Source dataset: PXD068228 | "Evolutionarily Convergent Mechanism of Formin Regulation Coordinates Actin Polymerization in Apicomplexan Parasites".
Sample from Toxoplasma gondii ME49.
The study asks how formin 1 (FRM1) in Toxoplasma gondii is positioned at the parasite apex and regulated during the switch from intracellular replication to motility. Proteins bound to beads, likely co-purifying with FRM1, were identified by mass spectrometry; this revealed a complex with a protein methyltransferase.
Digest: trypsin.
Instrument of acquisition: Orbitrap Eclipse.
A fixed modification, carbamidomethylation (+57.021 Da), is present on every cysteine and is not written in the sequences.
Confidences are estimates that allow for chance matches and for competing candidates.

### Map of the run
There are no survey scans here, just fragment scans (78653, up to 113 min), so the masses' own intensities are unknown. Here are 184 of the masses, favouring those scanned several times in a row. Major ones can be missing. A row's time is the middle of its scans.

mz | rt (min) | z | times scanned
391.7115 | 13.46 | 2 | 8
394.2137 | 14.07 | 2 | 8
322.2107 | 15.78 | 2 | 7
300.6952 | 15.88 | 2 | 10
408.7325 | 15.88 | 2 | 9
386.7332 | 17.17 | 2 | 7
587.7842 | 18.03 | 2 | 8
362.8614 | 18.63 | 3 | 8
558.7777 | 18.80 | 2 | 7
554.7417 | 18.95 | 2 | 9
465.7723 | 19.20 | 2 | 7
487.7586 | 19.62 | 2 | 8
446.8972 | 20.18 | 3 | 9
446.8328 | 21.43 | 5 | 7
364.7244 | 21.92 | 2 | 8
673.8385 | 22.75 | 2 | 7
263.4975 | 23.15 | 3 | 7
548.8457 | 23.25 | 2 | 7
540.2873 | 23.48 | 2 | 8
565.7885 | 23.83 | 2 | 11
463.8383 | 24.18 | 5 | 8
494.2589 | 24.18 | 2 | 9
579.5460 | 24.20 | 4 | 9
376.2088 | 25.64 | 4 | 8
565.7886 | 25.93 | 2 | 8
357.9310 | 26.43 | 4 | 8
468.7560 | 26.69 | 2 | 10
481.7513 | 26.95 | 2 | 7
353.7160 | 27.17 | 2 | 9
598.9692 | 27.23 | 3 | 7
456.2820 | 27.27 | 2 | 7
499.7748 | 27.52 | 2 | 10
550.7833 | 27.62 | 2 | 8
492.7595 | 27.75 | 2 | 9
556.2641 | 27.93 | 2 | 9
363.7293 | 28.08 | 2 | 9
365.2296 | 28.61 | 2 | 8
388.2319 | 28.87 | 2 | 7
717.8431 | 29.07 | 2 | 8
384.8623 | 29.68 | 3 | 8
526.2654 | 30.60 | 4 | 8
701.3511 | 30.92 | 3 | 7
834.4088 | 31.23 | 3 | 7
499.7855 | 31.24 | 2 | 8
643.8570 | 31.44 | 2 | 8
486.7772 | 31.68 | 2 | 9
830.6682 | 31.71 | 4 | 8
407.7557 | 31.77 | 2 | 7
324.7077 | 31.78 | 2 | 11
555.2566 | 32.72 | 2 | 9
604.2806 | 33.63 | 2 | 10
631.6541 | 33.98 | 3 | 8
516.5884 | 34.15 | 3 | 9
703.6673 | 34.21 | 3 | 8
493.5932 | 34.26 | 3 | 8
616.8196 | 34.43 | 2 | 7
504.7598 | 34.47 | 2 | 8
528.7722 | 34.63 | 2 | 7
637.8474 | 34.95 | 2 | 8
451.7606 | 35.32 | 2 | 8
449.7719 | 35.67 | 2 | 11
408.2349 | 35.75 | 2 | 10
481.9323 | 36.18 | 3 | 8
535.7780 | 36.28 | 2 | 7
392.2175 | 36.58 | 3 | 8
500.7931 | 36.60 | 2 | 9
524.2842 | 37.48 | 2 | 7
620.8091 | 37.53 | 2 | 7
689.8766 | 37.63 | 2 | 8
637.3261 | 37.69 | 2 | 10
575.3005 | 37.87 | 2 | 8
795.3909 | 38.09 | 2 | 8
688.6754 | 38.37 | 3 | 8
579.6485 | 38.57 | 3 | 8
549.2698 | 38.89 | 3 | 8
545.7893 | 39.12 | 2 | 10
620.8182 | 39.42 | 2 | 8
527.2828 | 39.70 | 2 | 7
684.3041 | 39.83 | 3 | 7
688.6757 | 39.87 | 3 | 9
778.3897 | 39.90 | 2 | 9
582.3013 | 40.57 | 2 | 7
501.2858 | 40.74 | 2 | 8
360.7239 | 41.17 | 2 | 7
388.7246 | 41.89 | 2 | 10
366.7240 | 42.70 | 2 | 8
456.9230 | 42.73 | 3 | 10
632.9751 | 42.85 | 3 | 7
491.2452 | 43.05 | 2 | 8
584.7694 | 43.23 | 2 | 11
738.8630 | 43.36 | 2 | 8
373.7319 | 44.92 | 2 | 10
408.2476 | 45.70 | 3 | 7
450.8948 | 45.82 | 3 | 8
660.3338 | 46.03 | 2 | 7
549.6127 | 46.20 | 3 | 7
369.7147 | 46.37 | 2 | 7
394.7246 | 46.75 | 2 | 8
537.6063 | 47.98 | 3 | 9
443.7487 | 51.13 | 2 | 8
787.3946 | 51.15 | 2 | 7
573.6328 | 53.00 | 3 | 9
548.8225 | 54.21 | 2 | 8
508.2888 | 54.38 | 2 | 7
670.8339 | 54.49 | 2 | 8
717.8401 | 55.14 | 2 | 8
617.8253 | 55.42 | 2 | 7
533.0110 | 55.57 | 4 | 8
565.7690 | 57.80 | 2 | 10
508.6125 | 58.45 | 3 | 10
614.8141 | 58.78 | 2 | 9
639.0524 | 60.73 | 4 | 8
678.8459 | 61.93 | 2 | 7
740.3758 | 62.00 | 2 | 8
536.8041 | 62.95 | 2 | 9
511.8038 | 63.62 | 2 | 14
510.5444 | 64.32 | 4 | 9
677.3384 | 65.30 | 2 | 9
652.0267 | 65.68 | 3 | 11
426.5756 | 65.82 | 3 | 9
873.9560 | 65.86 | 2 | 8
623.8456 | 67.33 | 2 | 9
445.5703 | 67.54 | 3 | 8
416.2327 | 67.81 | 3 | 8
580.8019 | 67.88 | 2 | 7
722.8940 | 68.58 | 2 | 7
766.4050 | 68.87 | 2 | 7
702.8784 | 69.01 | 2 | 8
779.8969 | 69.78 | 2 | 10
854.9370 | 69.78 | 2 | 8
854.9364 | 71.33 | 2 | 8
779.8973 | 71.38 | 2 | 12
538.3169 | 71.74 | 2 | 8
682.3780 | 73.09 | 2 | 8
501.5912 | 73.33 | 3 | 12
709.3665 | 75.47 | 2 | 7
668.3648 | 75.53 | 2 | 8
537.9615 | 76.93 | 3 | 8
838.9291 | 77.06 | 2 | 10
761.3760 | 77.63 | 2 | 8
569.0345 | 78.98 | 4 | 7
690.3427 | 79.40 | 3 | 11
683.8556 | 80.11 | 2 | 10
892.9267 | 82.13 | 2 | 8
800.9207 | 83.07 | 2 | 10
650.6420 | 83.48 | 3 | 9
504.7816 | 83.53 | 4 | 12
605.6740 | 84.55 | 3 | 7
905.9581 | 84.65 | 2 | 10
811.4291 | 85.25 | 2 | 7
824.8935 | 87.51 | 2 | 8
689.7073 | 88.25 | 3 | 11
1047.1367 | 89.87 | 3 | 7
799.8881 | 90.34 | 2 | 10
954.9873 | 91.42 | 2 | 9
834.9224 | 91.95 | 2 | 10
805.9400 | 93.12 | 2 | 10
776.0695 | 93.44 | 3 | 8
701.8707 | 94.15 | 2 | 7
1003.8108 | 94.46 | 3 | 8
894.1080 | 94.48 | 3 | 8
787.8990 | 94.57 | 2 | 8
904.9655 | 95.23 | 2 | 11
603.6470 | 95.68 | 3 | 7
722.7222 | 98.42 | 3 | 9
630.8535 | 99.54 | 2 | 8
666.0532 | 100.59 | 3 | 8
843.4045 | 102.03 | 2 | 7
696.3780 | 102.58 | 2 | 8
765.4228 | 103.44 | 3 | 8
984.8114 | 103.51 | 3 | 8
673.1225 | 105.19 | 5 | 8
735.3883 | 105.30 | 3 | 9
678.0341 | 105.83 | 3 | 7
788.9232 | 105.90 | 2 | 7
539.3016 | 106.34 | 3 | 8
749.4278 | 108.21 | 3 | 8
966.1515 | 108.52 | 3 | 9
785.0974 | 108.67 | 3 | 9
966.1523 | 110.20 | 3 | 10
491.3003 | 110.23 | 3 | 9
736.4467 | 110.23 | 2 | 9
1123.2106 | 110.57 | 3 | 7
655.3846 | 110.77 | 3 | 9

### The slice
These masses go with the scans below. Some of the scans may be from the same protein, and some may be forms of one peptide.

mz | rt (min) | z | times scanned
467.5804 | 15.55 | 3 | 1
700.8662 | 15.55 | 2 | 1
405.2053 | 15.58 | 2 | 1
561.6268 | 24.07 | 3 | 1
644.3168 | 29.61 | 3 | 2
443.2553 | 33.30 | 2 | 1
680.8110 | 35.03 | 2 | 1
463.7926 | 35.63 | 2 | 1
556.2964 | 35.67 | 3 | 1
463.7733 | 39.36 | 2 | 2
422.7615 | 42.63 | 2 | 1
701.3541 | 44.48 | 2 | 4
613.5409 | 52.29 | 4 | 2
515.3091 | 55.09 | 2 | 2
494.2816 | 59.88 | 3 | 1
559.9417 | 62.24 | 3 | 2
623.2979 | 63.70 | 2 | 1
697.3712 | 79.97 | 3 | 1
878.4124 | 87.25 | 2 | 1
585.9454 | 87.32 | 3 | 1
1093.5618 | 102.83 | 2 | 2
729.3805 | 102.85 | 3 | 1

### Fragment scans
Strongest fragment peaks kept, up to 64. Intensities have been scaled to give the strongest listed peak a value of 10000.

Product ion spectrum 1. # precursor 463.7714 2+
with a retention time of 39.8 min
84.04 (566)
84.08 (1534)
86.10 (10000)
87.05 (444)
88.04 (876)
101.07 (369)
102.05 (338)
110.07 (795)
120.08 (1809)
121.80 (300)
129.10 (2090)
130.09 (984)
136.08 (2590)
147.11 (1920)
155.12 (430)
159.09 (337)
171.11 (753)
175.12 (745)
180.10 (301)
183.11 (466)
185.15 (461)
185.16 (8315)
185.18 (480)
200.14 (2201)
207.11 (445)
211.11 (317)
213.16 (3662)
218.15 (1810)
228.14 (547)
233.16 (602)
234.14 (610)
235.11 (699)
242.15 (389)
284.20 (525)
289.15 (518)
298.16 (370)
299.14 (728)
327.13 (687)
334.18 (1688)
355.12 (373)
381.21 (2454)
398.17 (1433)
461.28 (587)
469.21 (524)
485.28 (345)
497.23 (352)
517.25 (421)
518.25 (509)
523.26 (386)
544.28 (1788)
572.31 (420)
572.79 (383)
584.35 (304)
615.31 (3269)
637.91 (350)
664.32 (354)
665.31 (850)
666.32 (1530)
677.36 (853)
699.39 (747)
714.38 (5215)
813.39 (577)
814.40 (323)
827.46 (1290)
Best candidate: VLVAYYAK, probability 0.99
What each peak is:
| m/z | ion |
|---|---|
| 84.08 | immonium K-NH3 |
| 86.10 | immonium L/I |
| 129.10 | y(1)-H2O |
| 130.09 | y(1)-NH3 |
| 136.08 | immonium Y |
| 147.11 | y(1) |
| 171.11 | internal VA |
| 185.16 | a(2) |
| 200.14 | y(2)-H2O |
| 207.11 | internal AY-CO |
| 213.16 | b(2) |
| 218.15 | y(2) |
| 235.11 | internal AY |
| 284.20 | internal LVA |
| 299.14 | internal YY-CO |
| 327.13 | internal YY |
| 334.18 | internal VAY |
| 381.21 | y(3) |
| 398.17 | internal AYY |
| 469.21 | internal AYYA |
| 544.28 | y(4) |
| 615.31 | y(5) |
| 714.38 | y(6) |
| 827.46 | y(7) |

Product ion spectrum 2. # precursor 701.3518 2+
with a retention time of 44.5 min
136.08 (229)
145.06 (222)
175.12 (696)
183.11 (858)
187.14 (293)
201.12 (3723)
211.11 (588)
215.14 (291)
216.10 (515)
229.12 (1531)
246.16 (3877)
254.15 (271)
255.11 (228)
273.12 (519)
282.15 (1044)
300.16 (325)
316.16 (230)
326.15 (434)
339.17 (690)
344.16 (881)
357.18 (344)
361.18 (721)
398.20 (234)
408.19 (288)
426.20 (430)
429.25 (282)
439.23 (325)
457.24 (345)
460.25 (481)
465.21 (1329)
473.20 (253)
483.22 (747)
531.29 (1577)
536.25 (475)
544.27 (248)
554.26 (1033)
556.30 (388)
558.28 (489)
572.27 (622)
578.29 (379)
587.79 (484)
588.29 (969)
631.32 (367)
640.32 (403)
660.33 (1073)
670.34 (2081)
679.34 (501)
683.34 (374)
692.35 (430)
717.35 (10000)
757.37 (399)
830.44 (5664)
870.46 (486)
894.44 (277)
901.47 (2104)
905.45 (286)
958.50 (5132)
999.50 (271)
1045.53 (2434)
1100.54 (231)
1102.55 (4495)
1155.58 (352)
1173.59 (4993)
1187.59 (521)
Best candidate: EVAGSGAIGEAVDAR, probability 0.99
What each peak is:
| m/z | ion |
|---|---|
| 145.06 | internal GS |
| 175.12 | y(1) |
| 201.12 | a(2) |
| 211.11 | b(2)-H2O |
| 216.10 | internal AGS |
| 229.12 | b(2) |
| 246.16 | y(2) |
| 273.12 | internal AGSG |
| 282.15 | b(3)-H2O |
| 300.16 | b(3) |
| 339.17 | b(4)-H2O |
| 344.16 | y(3)-NH3 |
| 357.18 | b(4) |
| 361.18 | y(3) |
| 426.20 | b(5)-H2O |
| 460.25 | y(4) |
| 483.22 | b(6)-H2O |
| 531.29 | y(5) |
| 544.27 | a(7) |
| 554.26 | b(7)-H2O |
| 572.27 | b(7) |
| 578.29 | y(13)-H2O^2 |
| 660.33 | y(6) |
| 692.35 | prec-H2O^2 |
| 717.35 | y(7) |
| 830.44 | y(8) |
| 901.47 | y(9) |
| 958.50 | y(10) |
| 1045.53 | y(11) |
| 1102.55 | y(12) |
| 1155.58 | y(13)-H2O |
| 1173.59 | y(13) |

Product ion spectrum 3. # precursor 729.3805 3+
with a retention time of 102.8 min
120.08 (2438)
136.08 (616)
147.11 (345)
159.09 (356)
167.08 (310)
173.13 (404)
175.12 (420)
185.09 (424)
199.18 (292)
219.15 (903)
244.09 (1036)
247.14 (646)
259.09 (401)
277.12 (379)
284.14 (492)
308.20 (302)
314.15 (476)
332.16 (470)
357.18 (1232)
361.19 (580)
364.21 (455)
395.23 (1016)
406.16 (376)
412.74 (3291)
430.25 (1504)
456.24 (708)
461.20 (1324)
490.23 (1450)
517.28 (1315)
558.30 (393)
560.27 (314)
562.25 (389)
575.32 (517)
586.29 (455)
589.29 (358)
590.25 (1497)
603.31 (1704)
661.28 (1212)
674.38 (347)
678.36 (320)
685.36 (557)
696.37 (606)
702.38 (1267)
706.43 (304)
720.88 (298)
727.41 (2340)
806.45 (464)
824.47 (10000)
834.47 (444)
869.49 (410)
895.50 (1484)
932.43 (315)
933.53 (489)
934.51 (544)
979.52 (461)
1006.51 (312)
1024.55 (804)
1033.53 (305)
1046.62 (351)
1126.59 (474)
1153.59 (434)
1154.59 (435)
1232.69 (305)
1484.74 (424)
Best candidate: FVNEIVPSFEEAPPISPWK, probability 0.99
What each peak is:
| m/z | ion |
|---|---|
| 120.08 | immonium F |
| 147.11 | y(1) |
| 159.09 | immonium W |
| 167.08 | internal PS-H2O |
| 185.09 | internal PS |
| 219.15 | a(2) |
| 244.09 | internal NE |
| 247.14 | b(2) |
| 259.09 | internal EE |
| 277.12 | internal FE |
| 284.14 | internal PW |
| 308.20 | internal PPI |
| 314.15 | internal PSF-H2O |
| 332.16 | internal PSF |
| 357.18 | internal NEI |
| 361.19 | b(3) |
| 364.21 | y(6)^2 |
| 395.23 | internal PPIS |
| 406.16 | internal FEE |
| 412.74 | y(7)^2 |
| 430.25 | y(3) |
| 456.24 | internal VNEI |
| 461.20 | internal PSFE |
| 490.23 | b(4) |
| 517.28 | y(4) |
| 575.32 | a(5) |
| 586.29 | b(5)-NH3 |
| 590.25 | internal PSFEE |
| 603.31 | b(5) |
| 661.28 | internal PSFEEA |
| 674.38 | a(6) |
| 685.36 | b(6)-NH3 |
| 702.38 | b(6) |
| 727.41 | y(6) |
| 806.45 | y(7)-H2O |
| 824.47 | y(7) |
| 895.50 | y(8) |
| 1024.55 | y(9) |
| 1033.53 | b(9) |
| 1153.59 | y(10) |
| 1154.59 | y(10)+i |
| 1484.74 | y(13) |

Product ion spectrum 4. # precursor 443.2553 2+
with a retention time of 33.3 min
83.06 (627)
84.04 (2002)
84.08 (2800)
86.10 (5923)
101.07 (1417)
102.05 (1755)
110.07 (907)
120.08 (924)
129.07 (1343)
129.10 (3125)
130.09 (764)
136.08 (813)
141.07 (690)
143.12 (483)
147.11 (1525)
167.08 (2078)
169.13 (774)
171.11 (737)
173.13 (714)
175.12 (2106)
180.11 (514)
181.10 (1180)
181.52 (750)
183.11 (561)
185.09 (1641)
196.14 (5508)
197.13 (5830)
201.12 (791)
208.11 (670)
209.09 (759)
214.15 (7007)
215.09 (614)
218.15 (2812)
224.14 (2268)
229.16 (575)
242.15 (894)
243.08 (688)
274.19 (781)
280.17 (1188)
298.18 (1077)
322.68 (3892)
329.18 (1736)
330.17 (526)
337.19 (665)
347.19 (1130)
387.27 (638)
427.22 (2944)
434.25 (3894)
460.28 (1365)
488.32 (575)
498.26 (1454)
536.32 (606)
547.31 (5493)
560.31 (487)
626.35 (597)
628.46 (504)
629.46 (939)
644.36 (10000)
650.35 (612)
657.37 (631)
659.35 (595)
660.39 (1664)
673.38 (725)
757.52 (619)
Best candidate: QLPSLEAK, probability 0.99
What each peak is:
| m/z | ion |
|---|---|
| 84.04 | immonium E-H2O |
| 84.08 | immonium K-NH3 |
| 86.10 | immonium L/I |
| 101.07 | a(1) |
| 102.05 | immonium E |
| 129.10 | y(1)-H2O |
| 130.09 | y(1)-NH3 |
| 147.11 | y(1) |
| 167.08 | internal PS-H2O |
| 185.09 | internal PS |
| 201.12 | y(2)-NH3 |
| 214.15 | a(2) |
| 218.15 | y(2) |
| 224.14 | b(2)-H2O |
| 242.15 | b(2) |
| 280.17 | internal LPS-H2O |
| 298.18 | internal LPS |
| 322.68 | y(6)^2 |
| 329.18 | y(3)-H2O |
| 330.17 | y(3)-NH3 |
| 347.19 | y(3) |
| 427.22 | internal PSLE |
| 434.25 | prec-H2O^2 |
| 460.28 | y(4) |
| 498.26 | internal PSLEA |
| 547.31 | y(5) |
| 626.35 | y(6)-H2O |
| 644.36 | y(6) |
| 650.35 | b(6)-H2O |

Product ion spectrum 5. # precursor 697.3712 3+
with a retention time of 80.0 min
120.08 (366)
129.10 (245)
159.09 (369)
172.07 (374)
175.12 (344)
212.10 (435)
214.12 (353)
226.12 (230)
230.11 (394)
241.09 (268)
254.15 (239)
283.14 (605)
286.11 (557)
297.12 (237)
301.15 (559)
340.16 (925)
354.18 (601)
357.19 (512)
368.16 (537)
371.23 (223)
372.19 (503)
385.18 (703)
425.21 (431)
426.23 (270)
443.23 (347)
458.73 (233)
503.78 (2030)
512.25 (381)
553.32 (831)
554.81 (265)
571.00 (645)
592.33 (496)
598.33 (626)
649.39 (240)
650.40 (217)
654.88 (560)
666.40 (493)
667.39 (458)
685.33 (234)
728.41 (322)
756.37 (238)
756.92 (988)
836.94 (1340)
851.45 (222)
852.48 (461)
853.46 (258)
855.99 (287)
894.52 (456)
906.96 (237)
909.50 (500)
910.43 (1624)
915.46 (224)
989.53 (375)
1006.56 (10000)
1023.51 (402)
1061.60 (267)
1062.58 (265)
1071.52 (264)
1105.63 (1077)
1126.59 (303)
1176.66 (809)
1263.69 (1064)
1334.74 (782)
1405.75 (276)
Best candidate: GGGNVSAAAAASAVPGWLHIQR, probability 0.99
What each peak is:
| m/z | ion |
|---|---|
| 159.09 | immonium W |
| 172.07 | b(3) |
| 175.12 | y(1) |
| 212.10 | internal SAA-H2O |
| 214.12 | internal NV |
| 230.11 | internal SAA |
| 254.15 | internal VPG |
| 283.14 | internal NVS-H2O |
| 286.11 | b(4) |
| 301.15 | internal NVS |
| 357.19 | a(5) |
| 368.16 | b(5)-NH3 |
| 372.19 | internal NVSA |
| 385.18 | b(5) |
| 503.78 | y(8)^2 |
| 553.32 | y(4) |
| 666.40 | y(5) |
| 685.33 | b(9) |
| 756.37 | b(10) |
| 852.48 | y(6) |
| 853.46 | y(17)^2 |
| 909.50 | y(7) |
| 989.53 | y(8)-NH3 |
| 1006.56 | y(8) |
| 1105.63 | y(9) |
| 1176.66 | y(10) |
| 1263.69 | y(11) |
| 1334.74 | y(12) |

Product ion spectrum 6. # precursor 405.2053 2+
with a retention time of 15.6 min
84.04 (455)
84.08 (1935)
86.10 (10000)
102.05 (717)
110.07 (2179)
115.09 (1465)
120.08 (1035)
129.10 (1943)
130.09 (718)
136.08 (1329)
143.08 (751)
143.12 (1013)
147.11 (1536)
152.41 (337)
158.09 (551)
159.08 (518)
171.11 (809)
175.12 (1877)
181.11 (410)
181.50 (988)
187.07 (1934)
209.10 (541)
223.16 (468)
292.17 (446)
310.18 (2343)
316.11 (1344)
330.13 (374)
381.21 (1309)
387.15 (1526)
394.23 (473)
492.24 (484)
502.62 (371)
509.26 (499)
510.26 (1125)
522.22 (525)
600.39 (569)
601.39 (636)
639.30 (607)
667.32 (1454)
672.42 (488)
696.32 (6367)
Best candidate: LGEEAYK, probability 0.99
What each peak is:
| m/z | ion |
|---|---|
| 84.04 | immonium E-H2O |
| 84.08 | immonium K-NH3 |
| 86.10 | immonium L/I |
| 102.05 | immonium E |
| 129.10 | y(1)-H2O |
| 130.09 | y(1)-NH3 |
| 136.08 | immonium Y |
| 143.12 | a(2) |
| 147.11 | y(1) |
| 159.08 | internal GE-CO |
| 171.11 | b(2) |
| 187.07 | internal GE |
| 310.18 | y(2) |
| 316.11 | internal GEE |
| 330.13 | internal EEA |
| 381.21 | y(3) |
| 387.15 | internal GEEA |
| 492.24 | y(4)-H2O |
| 510.26 | y(4) |
| 639.30 | y(5) |
| 696.32 | y(6) |

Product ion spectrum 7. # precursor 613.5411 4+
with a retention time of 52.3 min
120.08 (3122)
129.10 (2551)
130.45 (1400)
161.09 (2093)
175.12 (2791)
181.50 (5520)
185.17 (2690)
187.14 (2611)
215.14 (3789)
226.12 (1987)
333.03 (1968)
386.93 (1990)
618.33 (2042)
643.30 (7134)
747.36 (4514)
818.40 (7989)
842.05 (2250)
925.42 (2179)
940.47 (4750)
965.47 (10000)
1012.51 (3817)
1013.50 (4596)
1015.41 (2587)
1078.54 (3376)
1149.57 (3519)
Best candidate: TSNEEGRDAGGEVALFAEEEGKR, probability 0.90
What each peak is:
| m/z | ion |
|---|---|
| 120.08 | immonium F |
| 161.09 | a(2) |
| 175.12 | y(1) |
| 618.33 | y(5) |
| 747.36 | y(6) |
| 818.40 | y(7) |
| 965.47 | y(8) |
| 1078.54 | y(9) |
| 1149.57 | y(10) |

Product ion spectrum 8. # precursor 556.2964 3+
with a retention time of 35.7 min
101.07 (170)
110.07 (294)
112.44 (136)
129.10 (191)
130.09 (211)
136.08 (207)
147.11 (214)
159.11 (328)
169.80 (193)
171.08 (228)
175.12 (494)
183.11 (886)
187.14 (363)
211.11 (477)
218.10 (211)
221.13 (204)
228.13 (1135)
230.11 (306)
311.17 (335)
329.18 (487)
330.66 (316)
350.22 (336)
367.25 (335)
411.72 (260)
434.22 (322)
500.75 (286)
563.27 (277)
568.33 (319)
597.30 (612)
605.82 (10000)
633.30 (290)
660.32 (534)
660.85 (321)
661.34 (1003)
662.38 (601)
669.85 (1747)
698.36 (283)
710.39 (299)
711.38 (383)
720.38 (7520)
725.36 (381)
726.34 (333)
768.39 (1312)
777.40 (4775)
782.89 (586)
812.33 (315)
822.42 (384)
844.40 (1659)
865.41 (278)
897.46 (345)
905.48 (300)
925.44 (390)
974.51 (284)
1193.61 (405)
Best candidate: LNTQPLRPSPEQMR, probability 0.99
What each peak is:
| m/z | ion |
|---|---|
| 101.07 | immonium Q |
| 175.12 | y(1) |
| 211.11 | b(2)-NH3 |
| 228.13 | b(2) |
| 230.11 | internal TQ |
| 311.17 | b(3)-H2O |
| 329.18 | b(3) |
| 330.66 | y(5)^2 |
| 367.25 | internal PLR |
| 434.22 | y(3) |
| 500.75 | y(8)^2 |
| 563.27 | y(4) |
| 597.30 | y(10)-NH3^2 |
| 605.82 | y(10)^2 |
| 660.32 | y(5) |
| 660.85 | y(11)-H2O^2 |
| 661.34 | y(11)-NH3^2 |
| 669.85 | y(11)^2 |
| 711.38 | y(12)-H2O^2 |
| 720.38 | y(12)^2 |
| 768.39 | y(13)-H2O^2 |
| 777.40 | y(13)^2 |
| 844.40 | y(7) |
| 1193.61 | y(10)-NH3 |

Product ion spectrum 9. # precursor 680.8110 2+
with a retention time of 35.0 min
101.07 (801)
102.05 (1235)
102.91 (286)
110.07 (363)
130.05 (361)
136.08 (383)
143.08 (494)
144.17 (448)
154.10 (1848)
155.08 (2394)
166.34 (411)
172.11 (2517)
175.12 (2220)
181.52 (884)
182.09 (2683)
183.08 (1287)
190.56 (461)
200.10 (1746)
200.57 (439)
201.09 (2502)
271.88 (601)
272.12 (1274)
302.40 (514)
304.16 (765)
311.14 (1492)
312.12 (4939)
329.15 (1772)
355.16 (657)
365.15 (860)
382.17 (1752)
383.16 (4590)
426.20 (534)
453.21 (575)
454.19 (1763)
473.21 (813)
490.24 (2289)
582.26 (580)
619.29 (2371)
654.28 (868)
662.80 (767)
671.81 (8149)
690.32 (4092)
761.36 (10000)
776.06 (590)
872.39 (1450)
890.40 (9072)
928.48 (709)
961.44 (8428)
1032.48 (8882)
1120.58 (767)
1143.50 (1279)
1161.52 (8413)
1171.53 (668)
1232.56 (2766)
Best candidate: QAEAAEAAEWER, probability 0.99
What each peak is:
| m/z | ion |
|---|---|
| 101.07 | a(1) |
| 102.05 | immonium E |
| 143.08 | internal AA |
| 172.11 | a(2) |
| 175.12 | y(1) |
| 182.09 | b(2)-H2O |
| 183.08 | b(2)-NH3 |
| 200.10 | b(2) |
| 201.09 | internal AE |
| 272.12 | internal AEA |
| 304.16 | y(2) |
| 311.14 | b(3)-H2O |
| 312.12 | b(3)-NH3 |
| 329.15 | b(3) |
| 382.17 | b(4)-H2O |
| 383.16 | b(4)-NH3 |
| 453.21 | b(5)-H2O |
| 454.19 | b(5)-NH3 |
| 473.21 | y(3)-NH3 |
| 490.24 | y(3) |
| 582.26 | b(6)-H2O |
| 619.29 | y(4) |
| 654.28 | b(7)-NH3 |
| 671.81 | prec-H2O^2 |
| 690.32 | y(5) |
| 761.36 | y(6) |
| 872.39 | y(7)-H2O |
| 890.40 | y(7) |
| 961.44 | y(8) |
| 1032.48 | y(9) |
| 1143.50 | y(10)-H2O |
| 1161.52 | y(10) |
| 1232.56 | y(11) |

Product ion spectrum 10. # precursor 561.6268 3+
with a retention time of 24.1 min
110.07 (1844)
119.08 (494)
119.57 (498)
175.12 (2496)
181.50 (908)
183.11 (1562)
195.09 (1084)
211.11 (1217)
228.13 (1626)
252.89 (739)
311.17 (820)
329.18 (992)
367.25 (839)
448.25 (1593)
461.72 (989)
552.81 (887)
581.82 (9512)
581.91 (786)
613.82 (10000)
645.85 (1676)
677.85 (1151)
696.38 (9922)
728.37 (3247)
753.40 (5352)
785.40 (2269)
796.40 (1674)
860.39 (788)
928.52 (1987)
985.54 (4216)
Compared with scan 8, the neutral mass is about 15.99 Da heavier. The peaks in common include scan 8's b(2), b(3) and y(1). Moved by the same mass, divided by the ion's charge: that scan's y(7) to 860.39, y(10)^2 to 613.82, y(11)^2 to 677.85, y(12)^2 to 728.37, y(13)^2 to 785.40.
Best candidate: LNTQPLRPSPEQM[Oxidation]R, probability 0.99
What each peak is:
| m/z | ion |
|---|---|
| 175.12 | y(1) |
| 211.11 | b(2)-NH3 |
| 228.13 | b(2) |
| 311.17 | b(3)-H2O |
| 329.18 | b(3) |
| 367.25 | internal PLR |
| 552.81 | b(10)^2 |
| 581.82 | y(10)-CH4SO^2 |
| 613.82 | y(10)^2 |
| 645.85 | y(11)-CH4SO^2 |
| 677.85 | y(11)^2 |
| 696.38 | y(12)-CH4SO^2 |
| 728.37 | y(12)^2 |
| 753.40 | y(13)-CH4SO^2 |
| 785.40 | y(13)^2 |
| 796.40 | y(7)-CH4SO |
| 860.39 | y(7) |

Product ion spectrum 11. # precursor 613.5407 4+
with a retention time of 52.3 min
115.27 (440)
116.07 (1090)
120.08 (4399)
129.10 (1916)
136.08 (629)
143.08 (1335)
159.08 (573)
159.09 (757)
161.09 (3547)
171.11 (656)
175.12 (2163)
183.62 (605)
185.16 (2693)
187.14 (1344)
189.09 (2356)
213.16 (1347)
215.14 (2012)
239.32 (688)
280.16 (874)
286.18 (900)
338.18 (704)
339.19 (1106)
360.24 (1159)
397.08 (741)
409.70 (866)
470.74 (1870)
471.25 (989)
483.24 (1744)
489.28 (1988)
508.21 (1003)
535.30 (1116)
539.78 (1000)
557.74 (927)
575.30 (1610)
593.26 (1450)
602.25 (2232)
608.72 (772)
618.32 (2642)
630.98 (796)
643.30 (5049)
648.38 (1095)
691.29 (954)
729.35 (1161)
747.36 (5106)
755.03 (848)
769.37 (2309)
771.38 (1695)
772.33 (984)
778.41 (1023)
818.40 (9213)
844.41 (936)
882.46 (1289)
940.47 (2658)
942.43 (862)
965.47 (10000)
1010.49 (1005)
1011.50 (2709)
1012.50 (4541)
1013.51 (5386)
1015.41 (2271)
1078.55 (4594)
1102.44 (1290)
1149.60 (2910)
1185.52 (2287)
Same precursor as scan 7 and at about the same time. The peaks in common include that scan's y(1), y(5), y(6), y(7), y(8), y(9) and y(10).
Best candidate: TSNEEGRDAGGEVALFAEEEGKR, probability 0.99
What each peak is:
| m/z | ion |
|---|---|
| 120.08 | immonium F |
| 161.09 | a(2) |
| 171.11 | internal VA |
| 175.12 | y(1) |
| 189.09 | b(2) |
| 360.24 | y(3) |
| 409.70 | y(7)^2 |
| 483.24 | y(8)^2 |
| 489.28 | y(4) |
| 539.78 | y(9)^2 |
| 575.30 | y(10)^2 |
| 602.25 | b(12)^2 |
| 618.32 | y(5) |
| 630.98 | y(18)^3 |
| 729.35 | y(6)-H2O |
| 747.36 | y(6) |
| 755.03 | y(21)^3 |
| 818.40 | y(7) |
| 965.47 | y(8) |
| 1010.49 | y(19)^2 |
| 1078.55 | y(9) |
| 1149.60 | y(10) |

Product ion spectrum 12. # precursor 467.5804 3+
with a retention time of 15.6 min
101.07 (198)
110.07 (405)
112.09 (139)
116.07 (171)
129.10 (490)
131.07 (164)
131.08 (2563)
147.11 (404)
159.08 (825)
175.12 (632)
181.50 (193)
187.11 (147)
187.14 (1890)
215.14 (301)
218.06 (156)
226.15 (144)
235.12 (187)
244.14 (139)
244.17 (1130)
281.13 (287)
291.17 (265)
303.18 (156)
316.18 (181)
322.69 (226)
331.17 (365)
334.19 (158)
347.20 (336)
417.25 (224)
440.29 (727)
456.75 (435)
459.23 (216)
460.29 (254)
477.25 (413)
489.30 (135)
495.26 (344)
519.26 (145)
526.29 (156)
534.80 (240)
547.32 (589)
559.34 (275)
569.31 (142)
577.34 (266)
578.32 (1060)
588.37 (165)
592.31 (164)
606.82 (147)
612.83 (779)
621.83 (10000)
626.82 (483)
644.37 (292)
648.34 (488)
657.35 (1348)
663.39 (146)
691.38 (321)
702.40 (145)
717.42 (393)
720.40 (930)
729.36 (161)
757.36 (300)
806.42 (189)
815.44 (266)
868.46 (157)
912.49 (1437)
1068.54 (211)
Best candidate: SASSRPGGGPSLTAR, probability 0.99
What each peak is:
| m/z | ion |
|---|---|
| 112.09 | immonium R-NH3 |
| 131.08 | a(2) |
| 159.08 | b(2) |
| 175.12 | y(1) |
| 187.14 | internal LT-CO |
| 215.14 | internal LT |
| 244.14 | internal SR |
| 322.69 | y(6)^2 |
| 331.17 | internal SSR |
| 347.20 | y(3) |
| 456.75 | y(10)^2 |
| 460.29 | y(4) |
| 519.26 | b(12)-NH3^2 |
| 526.29 | y(11)-NH3^2 |
| 534.80 | y(11)^2 |
| 547.32 | y(5) |
| 569.31 | y(12)-H2O^2 |
| 578.32 | y(12)^2 |
| 612.83 | y(13)-H2O^2 |
| 621.83 | y(13)^2 |
| 644.37 | y(6) |
| 648.34 | y(14)-H2O^2 |
| 657.35 | y(14)^2 |
| 729.36 | a(9) |
| 757.36 | b(9) |
| 815.44 | y(9) |
| 912.49 | y(10) |
Likely also present: GCEVVVSGK, 2+, precursor 467.74. Ions: y(1) 147.11, b(2) 218.06, y(3) 291.17, y(5) 489.30, y(6) 588.37, y(7) 717.42

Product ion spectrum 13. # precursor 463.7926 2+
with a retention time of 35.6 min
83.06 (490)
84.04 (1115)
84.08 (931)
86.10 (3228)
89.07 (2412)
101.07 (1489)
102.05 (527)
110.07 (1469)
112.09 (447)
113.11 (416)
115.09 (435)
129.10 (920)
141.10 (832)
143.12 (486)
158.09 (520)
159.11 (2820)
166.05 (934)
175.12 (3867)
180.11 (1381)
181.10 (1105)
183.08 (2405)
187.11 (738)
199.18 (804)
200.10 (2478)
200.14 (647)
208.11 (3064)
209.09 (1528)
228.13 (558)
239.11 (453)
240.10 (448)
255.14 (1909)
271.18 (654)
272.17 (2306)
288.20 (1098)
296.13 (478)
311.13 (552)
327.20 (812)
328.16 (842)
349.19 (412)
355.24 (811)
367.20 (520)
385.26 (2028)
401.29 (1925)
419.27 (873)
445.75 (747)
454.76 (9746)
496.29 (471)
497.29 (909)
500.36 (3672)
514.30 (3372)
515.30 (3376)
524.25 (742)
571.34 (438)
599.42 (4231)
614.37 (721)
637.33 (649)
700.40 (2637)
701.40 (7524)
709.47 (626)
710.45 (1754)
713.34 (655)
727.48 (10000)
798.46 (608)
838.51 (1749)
Best candidate: AQQVVILR, probability 0.99
What each peak is:
| m/z | ion |
|---|---|
| 84.04 | immonium Q-NH3 |
| 86.10 | immonium L/I |
| 101.07 | immonium Q |
| 112.09 | immonium R-NH3 |
| 158.09 | y(1)-NH3 |
| 175.12 | y(1) |
| 183.08 | b(2)-NH3 |
| 200.10 | b(2) |
| 271.18 | y(2)-NH3 |
| 288.20 | y(2) |
| 311.13 | b(3)-NH3 |
| 327.20 | internal QVV |
| 328.16 | b(3) |
| 401.29 | y(3) |
| 500.36 | y(4) |
| 599.42 | y(5) |
| 710.45 | y(6)-NH3 |
| 727.48 | y(6) |
| 838.51 | y(7)-NH3 |

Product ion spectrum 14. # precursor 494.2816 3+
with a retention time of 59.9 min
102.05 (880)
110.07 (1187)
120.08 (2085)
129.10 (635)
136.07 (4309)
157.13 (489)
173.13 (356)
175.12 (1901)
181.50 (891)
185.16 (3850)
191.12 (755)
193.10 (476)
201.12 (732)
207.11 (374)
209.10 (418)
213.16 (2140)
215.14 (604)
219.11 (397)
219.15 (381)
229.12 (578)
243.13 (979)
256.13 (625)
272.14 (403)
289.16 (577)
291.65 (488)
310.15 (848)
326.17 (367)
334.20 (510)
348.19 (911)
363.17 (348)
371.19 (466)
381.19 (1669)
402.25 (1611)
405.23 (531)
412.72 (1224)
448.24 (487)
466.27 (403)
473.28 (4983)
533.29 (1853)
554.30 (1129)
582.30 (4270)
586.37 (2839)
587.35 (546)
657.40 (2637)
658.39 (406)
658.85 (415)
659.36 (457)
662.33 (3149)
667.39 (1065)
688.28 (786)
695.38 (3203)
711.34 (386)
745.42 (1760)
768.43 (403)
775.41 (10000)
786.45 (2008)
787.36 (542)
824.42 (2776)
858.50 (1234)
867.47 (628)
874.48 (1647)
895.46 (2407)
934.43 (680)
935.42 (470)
Best candidate: GREAPALEALALNR, probability 0.99
What each peak is:
| m/z | ion |
|---|---|
| 102.05 | immonium E |
| 175.12 | y(1) |
| 256.13 | b(5)^2 |
| 272.14 | y(2)-NH3 |
| 289.16 | y(2) |
| 291.65 | b(6)^2 |
| 348.19 | b(7)^2 |
| 402.25 | y(3) |
| 412.72 | b(8)^2 |
| 448.24 | b(9)^2 |
| 473.28 | y(4) |
| 554.30 | a(6) |
| 582.30 | b(6) |
| 586.37 | y(5) |
| 657.40 | y(6) |
| 667.39 | a(7) |
| 695.38 | b(7) |
| 768.43 | y(7)-H2O |
| 786.45 | y(7) |
| 824.42 | b(8) |
| 867.47 | a(9) |
| 895.46 | b(9) |

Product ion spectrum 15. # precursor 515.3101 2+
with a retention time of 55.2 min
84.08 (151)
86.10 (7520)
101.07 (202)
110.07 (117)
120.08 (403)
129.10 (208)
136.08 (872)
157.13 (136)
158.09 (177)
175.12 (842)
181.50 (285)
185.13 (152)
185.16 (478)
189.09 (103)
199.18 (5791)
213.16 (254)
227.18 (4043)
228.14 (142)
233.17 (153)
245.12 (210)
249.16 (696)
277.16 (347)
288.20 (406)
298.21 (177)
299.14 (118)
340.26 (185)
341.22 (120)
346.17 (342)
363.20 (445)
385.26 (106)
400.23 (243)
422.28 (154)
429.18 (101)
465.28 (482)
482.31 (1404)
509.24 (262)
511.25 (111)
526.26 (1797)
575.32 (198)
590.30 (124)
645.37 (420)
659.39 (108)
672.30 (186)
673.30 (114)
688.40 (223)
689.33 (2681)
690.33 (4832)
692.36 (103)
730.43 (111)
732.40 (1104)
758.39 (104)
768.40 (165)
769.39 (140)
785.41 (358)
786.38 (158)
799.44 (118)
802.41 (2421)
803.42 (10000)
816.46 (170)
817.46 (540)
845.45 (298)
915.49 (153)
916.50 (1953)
Best candidate: ILASYPPLR, probability 0.99
What each peak is:
| m/z | ion |
|---|---|
| 86.10 | immonium L/I |
| 136.08 | immonium Y |
| 157.13 | internal LA-CO |
| 158.09 | y(1)-NH3 |
| 175.12 | y(1) |
| 185.13 | internal LA |
| 199.18 | a(2) |
| 227.18 | b(2) |
| 288.20 | y(2) |
| 298.21 | b(3) |
| 465.28 | y(4)-NH3 |
| 482.31 | y(4) |
| 732.40 | y(6) |

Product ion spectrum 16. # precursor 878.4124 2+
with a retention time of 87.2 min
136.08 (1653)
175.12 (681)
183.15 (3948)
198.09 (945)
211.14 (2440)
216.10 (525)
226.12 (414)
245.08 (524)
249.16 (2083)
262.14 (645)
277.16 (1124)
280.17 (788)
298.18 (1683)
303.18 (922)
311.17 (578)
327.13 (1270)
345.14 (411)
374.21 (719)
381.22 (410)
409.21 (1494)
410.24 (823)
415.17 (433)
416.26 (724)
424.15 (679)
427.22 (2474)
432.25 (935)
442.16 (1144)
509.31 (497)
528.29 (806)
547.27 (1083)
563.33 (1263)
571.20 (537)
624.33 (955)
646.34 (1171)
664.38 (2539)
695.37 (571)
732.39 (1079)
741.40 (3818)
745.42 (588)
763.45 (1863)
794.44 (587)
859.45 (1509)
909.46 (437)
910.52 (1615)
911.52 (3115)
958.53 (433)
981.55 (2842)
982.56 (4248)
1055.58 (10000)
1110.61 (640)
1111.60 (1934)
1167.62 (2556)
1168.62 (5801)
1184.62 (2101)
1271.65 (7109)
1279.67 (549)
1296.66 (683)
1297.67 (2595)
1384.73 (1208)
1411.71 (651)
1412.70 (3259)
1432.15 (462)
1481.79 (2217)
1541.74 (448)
Best candidate: GGTEDEGEAFVTFLQR, probability 0.99
What each peak is:
| m/z | ion |
|---|---|
| 175.12 | y(1) |
| 198.09 | b(3)-H2O |
| 216.10 | b(3) |
| 303.18 | y(2) |
| 327.13 | b(4)-H2O |
| 345.14 | b(4) |
| 416.26 | y(3) |
| 442.16 | b(5)-H2O |
| 563.33 | y(4) |
| 571.20 | b(6)-H2O |
| 664.38 | y(5) |
| 763.45 | y(6) |
| 910.52 | y(7) |
| 981.55 | y(8) |
| 1110.61 | y(9) |
| 1167.62 | y(10) |
| 1296.66 | y(11) |

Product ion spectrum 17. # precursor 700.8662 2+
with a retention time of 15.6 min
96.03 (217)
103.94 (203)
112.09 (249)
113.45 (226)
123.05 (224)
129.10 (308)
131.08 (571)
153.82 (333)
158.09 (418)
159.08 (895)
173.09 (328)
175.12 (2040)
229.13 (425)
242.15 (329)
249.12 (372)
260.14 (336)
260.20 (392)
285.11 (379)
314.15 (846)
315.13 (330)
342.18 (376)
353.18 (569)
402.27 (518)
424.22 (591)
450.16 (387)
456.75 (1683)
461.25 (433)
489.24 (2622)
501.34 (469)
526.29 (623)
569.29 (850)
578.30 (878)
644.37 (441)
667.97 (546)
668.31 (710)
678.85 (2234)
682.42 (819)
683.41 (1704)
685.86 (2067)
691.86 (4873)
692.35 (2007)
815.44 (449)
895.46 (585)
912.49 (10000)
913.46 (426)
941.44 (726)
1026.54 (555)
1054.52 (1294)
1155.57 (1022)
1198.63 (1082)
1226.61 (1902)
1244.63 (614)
The same neutral mass as scan 12, in a different charge state and at about the same time. The peaks in common include that scan's b(2), y(1), y(6), y(9), y(10) and y(10)^2.
Best candidate: SASSRPGGGPSLTAR, probability 0.99
What each peak is:
| m/z | ion |
|---|---|
| 112.09 | immonium R-NH3 |
| 131.08 | a(2) |
| 158.09 | y(1)-NH3 |
| 159.08 | b(2) |
| 173.09 | internal TA |
| 175.12 | y(1) |
| 229.13 | y(2)-NH3 |
| 315.13 | b(4)-H2O |
| 456.75 | y(10)^2 |
| 489.24 | b(5) |
| 526.29 | y(11)-NH3^2 |
| 569.29 | b(13)-H2O^2 |
| 644.37 | y(6) |
| 691.86 | prec-H2O^2 |
| 692.35 | prec-NH3^2 |
| 815.44 | y(9) |
| 895.46 | y(10)-NH3 |
| 912.49 | y(10) |
| 941.44 | b(11) |
| 1026.54 | a(12) |
| 1054.52 | b(12) |
| 1155.57 | b(13) |
| 1226.61 | b(14) |

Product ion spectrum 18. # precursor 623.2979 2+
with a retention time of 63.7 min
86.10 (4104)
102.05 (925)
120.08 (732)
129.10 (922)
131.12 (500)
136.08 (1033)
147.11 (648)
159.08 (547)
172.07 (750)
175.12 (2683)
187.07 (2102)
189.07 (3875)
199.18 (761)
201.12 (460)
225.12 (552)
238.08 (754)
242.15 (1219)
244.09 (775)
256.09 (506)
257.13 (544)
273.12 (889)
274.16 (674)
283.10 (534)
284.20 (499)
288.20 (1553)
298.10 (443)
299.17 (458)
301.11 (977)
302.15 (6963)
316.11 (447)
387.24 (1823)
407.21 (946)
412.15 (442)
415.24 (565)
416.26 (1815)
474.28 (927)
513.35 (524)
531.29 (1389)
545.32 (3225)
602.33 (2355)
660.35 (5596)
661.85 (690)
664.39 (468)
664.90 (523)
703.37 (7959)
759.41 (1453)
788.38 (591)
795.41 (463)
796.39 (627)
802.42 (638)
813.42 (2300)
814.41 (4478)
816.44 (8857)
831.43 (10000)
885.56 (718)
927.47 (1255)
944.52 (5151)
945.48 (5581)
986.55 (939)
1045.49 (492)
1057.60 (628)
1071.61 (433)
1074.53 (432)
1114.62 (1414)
Best candidate: GGGEEGVDAWLR, probability 0.99
What each peak is:
| m/z | ion |
|---|---|
| 86.10 | immonium L/I |
| 102.05 | immonium E |
| 172.07 | b(3) |
| 175.12 | y(1) |
| 244.09 | internal GGE |
| 273.12 | a(4) |
| 283.10 | b(4)-H2O |
| 288.20 | y(2) |
| 298.10 | internal GEE-H2O |
| 301.11 | b(4) |
| 316.11 | internal GEE |
| 412.15 | b(5)-H2O |
| 474.28 | y(3) |
| 545.32 | y(4) |
| 660.35 | y(5) |
| 759.41 | y(6) |
| 816.44 | y(7) |
| 927.47 | y(8)-H2O |
| 945.48 | y(8) |
| 1074.53 | y(9) |

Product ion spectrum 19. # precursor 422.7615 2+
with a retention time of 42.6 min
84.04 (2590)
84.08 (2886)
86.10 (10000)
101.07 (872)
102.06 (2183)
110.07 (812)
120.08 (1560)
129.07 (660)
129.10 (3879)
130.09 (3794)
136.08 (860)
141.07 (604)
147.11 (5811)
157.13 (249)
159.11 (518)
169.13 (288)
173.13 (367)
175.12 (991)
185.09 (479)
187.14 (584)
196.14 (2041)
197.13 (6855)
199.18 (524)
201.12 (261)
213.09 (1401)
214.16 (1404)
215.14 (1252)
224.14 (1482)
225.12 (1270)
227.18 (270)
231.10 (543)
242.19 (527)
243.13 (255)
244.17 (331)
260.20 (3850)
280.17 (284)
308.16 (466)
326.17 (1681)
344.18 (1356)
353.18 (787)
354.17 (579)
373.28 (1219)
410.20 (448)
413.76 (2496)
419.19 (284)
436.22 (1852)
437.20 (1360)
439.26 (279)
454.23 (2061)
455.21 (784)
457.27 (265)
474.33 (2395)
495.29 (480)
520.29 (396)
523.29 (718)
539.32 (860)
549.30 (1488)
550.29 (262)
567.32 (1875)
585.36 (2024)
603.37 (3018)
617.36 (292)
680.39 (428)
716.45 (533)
Best candidate: QLETLLK, probability 0.99
What each peak is:
| m/z | ion |
|---|---|
| 84.04 | immonium E-H2O |
| 84.08 | immonium K-NH3 |
| 86.10 | immonium L/I |
| 101.07 | a(1) |
| 102.06 | immonium E |
| 129.10 | y(1)-H2O |
| 130.09 | y(1)-NH3 |
| 147.11 | y(1) |
| 187.14 | internal TL-CO |
| 197.13 | internal TL-H2O |
| 199.18 | internal LL-CO |
| 213.09 | internal ET-H2O |
| 214.16 | a(2) |
| 215.14 | internal TL |
| 224.14 | b(2)-H2O |
| 225.12 | b(2)-NH3 |
| 227.18 | internal LL |
| 231.10 | internal ET |
| 242.19 | y(2)-H2O |
| 243.13 | internal LE |
| 260.20 | y(2) |
| 326.17 | internal LET-H2O |
| 344.18 | internal LET |
| 353.18 | b(3)-H2O |
| 354.17 | b(3)-NH3 |
| 373.28 | y(3) |
| 413.76 | prec-H2O^2 |
| 454.23 | b(4)-H2O |
| 455.21 | b(4)-NH3 |
| 457.27 | internal LETL |
| 474.33 | y(4) |
| 567.32 | b(5)-H2O |
| 585.36 | y(5)-H2O |
| 603.37 | y(5) |
| 680.39 | b(6)-H2O |
| 716.45 | y(6) |

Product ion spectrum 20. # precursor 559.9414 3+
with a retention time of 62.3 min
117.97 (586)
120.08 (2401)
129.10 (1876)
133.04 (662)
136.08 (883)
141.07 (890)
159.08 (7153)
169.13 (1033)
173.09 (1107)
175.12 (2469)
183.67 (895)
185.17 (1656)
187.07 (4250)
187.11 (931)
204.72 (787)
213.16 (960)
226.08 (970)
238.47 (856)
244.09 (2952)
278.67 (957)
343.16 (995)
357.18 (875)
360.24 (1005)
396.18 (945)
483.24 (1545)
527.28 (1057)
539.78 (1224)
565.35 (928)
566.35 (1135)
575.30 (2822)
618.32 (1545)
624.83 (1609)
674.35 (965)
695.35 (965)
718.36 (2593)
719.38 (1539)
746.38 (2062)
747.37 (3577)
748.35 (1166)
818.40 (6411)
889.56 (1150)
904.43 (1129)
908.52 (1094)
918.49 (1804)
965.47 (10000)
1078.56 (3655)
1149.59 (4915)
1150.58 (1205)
Relative to scan 11, this peptide measures about 773.33 Da lighter. Shared peaks include that scan's y(6), y(7), y(8), y(8)^2, y(9), y(9)^2, y(10) and y(10)^2.
Best candidate: DAGGEVALFAEEEGKR, probability 0.99
What each peak is:
| m/z | ion |
|---|---|
| 120.08 | immonium F |
| 159.08 | a(2) |
| 175.12 | y(1) |
| 187.07 | b(2) |
| 226.08 | b(3)-H2O |
| 244.09 | b(3) |
| 343.16 | internal GGEV |
| 357.18 | internal GEVA |
| 360.24 | y(3) |
| 483.24 | y(8)^2 |
| 539.78 | y(9)^2 |
| 575.30 | y(10)^2 |
| 618.32 | y(5) |
| 624.83 | y(11)^2 |
| 746.38 | y(14)^2 |
| 747.37 | y(6) |
| 818.40 | y(7) |
| 965.47 | y(8) |
| 1078.56 | y(9) |
| 1149.59 | y(10) |

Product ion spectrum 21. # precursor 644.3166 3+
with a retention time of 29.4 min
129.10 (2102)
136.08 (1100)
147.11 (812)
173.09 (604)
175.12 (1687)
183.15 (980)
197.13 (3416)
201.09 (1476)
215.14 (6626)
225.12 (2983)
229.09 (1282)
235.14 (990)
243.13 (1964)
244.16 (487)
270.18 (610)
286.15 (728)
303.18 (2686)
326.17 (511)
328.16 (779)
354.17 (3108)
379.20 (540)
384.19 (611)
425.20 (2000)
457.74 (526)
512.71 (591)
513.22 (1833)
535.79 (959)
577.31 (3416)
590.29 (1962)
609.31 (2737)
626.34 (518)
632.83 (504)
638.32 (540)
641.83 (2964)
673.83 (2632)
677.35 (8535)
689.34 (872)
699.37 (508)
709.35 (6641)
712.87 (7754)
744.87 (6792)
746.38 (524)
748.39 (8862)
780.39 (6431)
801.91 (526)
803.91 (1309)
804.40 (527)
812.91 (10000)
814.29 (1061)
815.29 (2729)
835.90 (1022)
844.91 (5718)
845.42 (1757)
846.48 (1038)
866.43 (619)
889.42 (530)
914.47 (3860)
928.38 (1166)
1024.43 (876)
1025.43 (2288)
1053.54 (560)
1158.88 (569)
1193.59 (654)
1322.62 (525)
Best candidate: ELEAAAEM[Oxidation]RPAGVSAEQR, probability 0.99
What each peak is:
| m/z | ion |
|---|---|
| 173.09 | internal EA-CO |
| 175.12 | y(1) |
| 201.09 | internal EA |
| 215.14 | a(2) |
| 225.12 | b(2)-H2O |
| 243.13 | b(2) |
| 286.15 | y(2)-NH3 |
| 303.18 | y(2) |
| 354.17 | b(3)-H2O |
| 425.20 | b(4)-H2O |
| 457.74 | y(9)^2 |
| 535.79 | y(10)^2 |
| 577.31 | y(11)-CH4SO^2 |
| 590.29 | y(5) |
| 609.31 | y(11)^2 |
| 641.83 | y(12)-CH4SO^2 |
| 673.83 | y(12)^2 |
| 677.35 | y(13)-CH4SO^2 |
| 709.35 | y(13)^2 |
| 712.87 | y(14)-CH4SO^2 |
| 744.87 | y(14)^2 |
| 746.38 | y(7) |
| 748.39 | y(15)-CH4SO^2 |
| 780.39 | y(15)^2 |
| 812.91 | y(16)-CH4SO^2 |
| 835.90 | y(16)-H2O^2 |
| 844.91 | y(16)^2 |
| 914.47 | y(9) |
| 1053.54 | y(10)-NH3 |

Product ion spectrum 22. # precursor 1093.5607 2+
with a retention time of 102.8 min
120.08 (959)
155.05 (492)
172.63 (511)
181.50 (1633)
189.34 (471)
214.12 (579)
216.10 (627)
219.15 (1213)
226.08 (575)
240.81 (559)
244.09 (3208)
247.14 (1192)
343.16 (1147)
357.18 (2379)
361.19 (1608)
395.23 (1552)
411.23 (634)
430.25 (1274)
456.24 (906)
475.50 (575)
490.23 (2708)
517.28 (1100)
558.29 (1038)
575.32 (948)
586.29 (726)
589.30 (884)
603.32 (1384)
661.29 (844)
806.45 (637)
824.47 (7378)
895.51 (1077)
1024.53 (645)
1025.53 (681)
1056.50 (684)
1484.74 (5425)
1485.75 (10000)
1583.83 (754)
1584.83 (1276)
Same neutral mass as scan 3, in a different charge state and at about the same time. The peaks in common include scan 3's b(3), b(4), b(5), y(3), y(4), y(7), y(8) and y(13).
Best candidate: FVNEIVPSFEEAPPISPWK, probability 0.99
What each peak is:
| m/z | ion |
|---|---|
| 120.08 | immonium F |
| 214.12 | internal VN |
| 216.10 | internal NE-CO |
| 219.15 | a(2) |
| 226.08 | internal NE-H2O |
| 244.09 | internal NE |
| 247.14 | b(2) |
| 343.16 | internal VNE |
| 357.18 | internal NEI |
| 361.19 | b(3) |
| 395.23 | internal PPIS |
| 430.25 | y(3) |
| 490.23 | b(4) |
| 517.28 | y(4) |
| 575.32 | a(5) |
| 586.29 | b(5)-NH3 |
| 603.32 | b(5) |
| 661.29 | internal PSFEEA |
| 806.45 | y(7)-H2O |
| 824.47 | y(7) |
| 895.51 | y(8) |
| 1484.74 | y(13) |

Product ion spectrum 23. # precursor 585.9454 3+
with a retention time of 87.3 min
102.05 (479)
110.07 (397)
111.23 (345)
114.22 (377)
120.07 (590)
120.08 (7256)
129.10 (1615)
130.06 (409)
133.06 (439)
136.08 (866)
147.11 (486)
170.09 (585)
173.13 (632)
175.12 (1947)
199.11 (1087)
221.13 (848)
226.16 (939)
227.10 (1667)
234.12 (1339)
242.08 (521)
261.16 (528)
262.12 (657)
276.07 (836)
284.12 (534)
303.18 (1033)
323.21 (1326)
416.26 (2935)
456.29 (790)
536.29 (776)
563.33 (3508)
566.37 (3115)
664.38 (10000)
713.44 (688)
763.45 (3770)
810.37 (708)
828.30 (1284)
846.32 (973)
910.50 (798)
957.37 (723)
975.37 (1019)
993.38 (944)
The same neutral mass as scan 16, at another charge and at about the same time. Recurring here: that scan's y(1), y(2), y(3), y(4), y(5) and y(6).
Best candidate: GGTEDEGEAFVTFLQR, probability 0.90
What each peak is:
| m/z | ion |
|---|---|
| 102.05 | immonium E |
| 120.08 | immonium F |
| 175.12 | y(1) |
| 261.16 | internal FL |
| 303.18 | y(2) |
| 416.26 | y(3) |
| 563.33 | y(4) |
| 664.38 | y(5) |
| 763.45 | y(6) |
| 828.30 | b(9)-H2O |
| 846.32 | b(9) |
| 975.37 | b(10)-H2O |
| 993.38 | b(10) |

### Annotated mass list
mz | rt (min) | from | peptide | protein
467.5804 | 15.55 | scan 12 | SASSRPGGGPSLTAR | SPT6
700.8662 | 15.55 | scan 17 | SASSRPGGGPSLTAR | SPT6
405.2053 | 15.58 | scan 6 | LGEEAYK | SPT6
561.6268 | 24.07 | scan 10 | LNTQPLRPSPEQM[Oxidation]R | SPT6
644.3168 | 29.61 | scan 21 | ELEAAAEM[Oxidation]RPAGVSAEQR | SPT6
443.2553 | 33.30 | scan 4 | QLPSLEAK | SPT6
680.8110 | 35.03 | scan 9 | QAEAAEAAEWER | SPT6
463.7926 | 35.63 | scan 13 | AQQVVILR | SPT6
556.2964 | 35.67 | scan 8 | LNTQPLRPSPEQMR | SPT6
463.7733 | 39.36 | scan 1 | VLVAYYAK | SPT6
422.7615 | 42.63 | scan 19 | QLETLLK | SPT6
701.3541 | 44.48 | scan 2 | EVAGSGAIGEAVDAR | SPT6
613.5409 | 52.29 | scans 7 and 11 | TSNEEGRDAGGEVALFAEEEGKR | SPT6
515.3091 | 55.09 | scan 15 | ILASYPPLR | SPT6
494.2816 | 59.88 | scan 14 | GREAPALEALALNR | SPT6
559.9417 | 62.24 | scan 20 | DAGGEVALFAEEEGKR | SPT6
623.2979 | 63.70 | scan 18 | GGGEEGVDAWLR | SPT6
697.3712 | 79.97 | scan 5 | GGGNVSAAAAASAVPGWLHIQR | SPT6
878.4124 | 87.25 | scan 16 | GGTEDEGEAFVTFLQR | SPT6
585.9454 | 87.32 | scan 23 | GGTEDEGEAFVTFLQR | SPT6
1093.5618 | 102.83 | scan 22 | FVNEIVPSFEEAPPISPWK | SPT6
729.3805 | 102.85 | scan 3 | FVNEIVPSFEEAPPISPWK | SPT6

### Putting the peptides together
- Scans 1, 2, 3, 4, 5, 6, 7, 8, 9, 10, 11, 12, 13, 14, 15, 16, 17, 18, 19, 20, 21, 22 and 23: 18 peptides of Transcription elongation factor SPT6 (SPT6, S8ESH5). These scans cover residues 970-984, 1246-1268, 1286-1292, 1319-1330, 1429-1440, 1627-1643, 1688-1706, 1728-1735, 1760-1766, 1830-1843, 1925-1977, 2004-2011, 2020-2033 and 2227-2244 of its 3276 residues.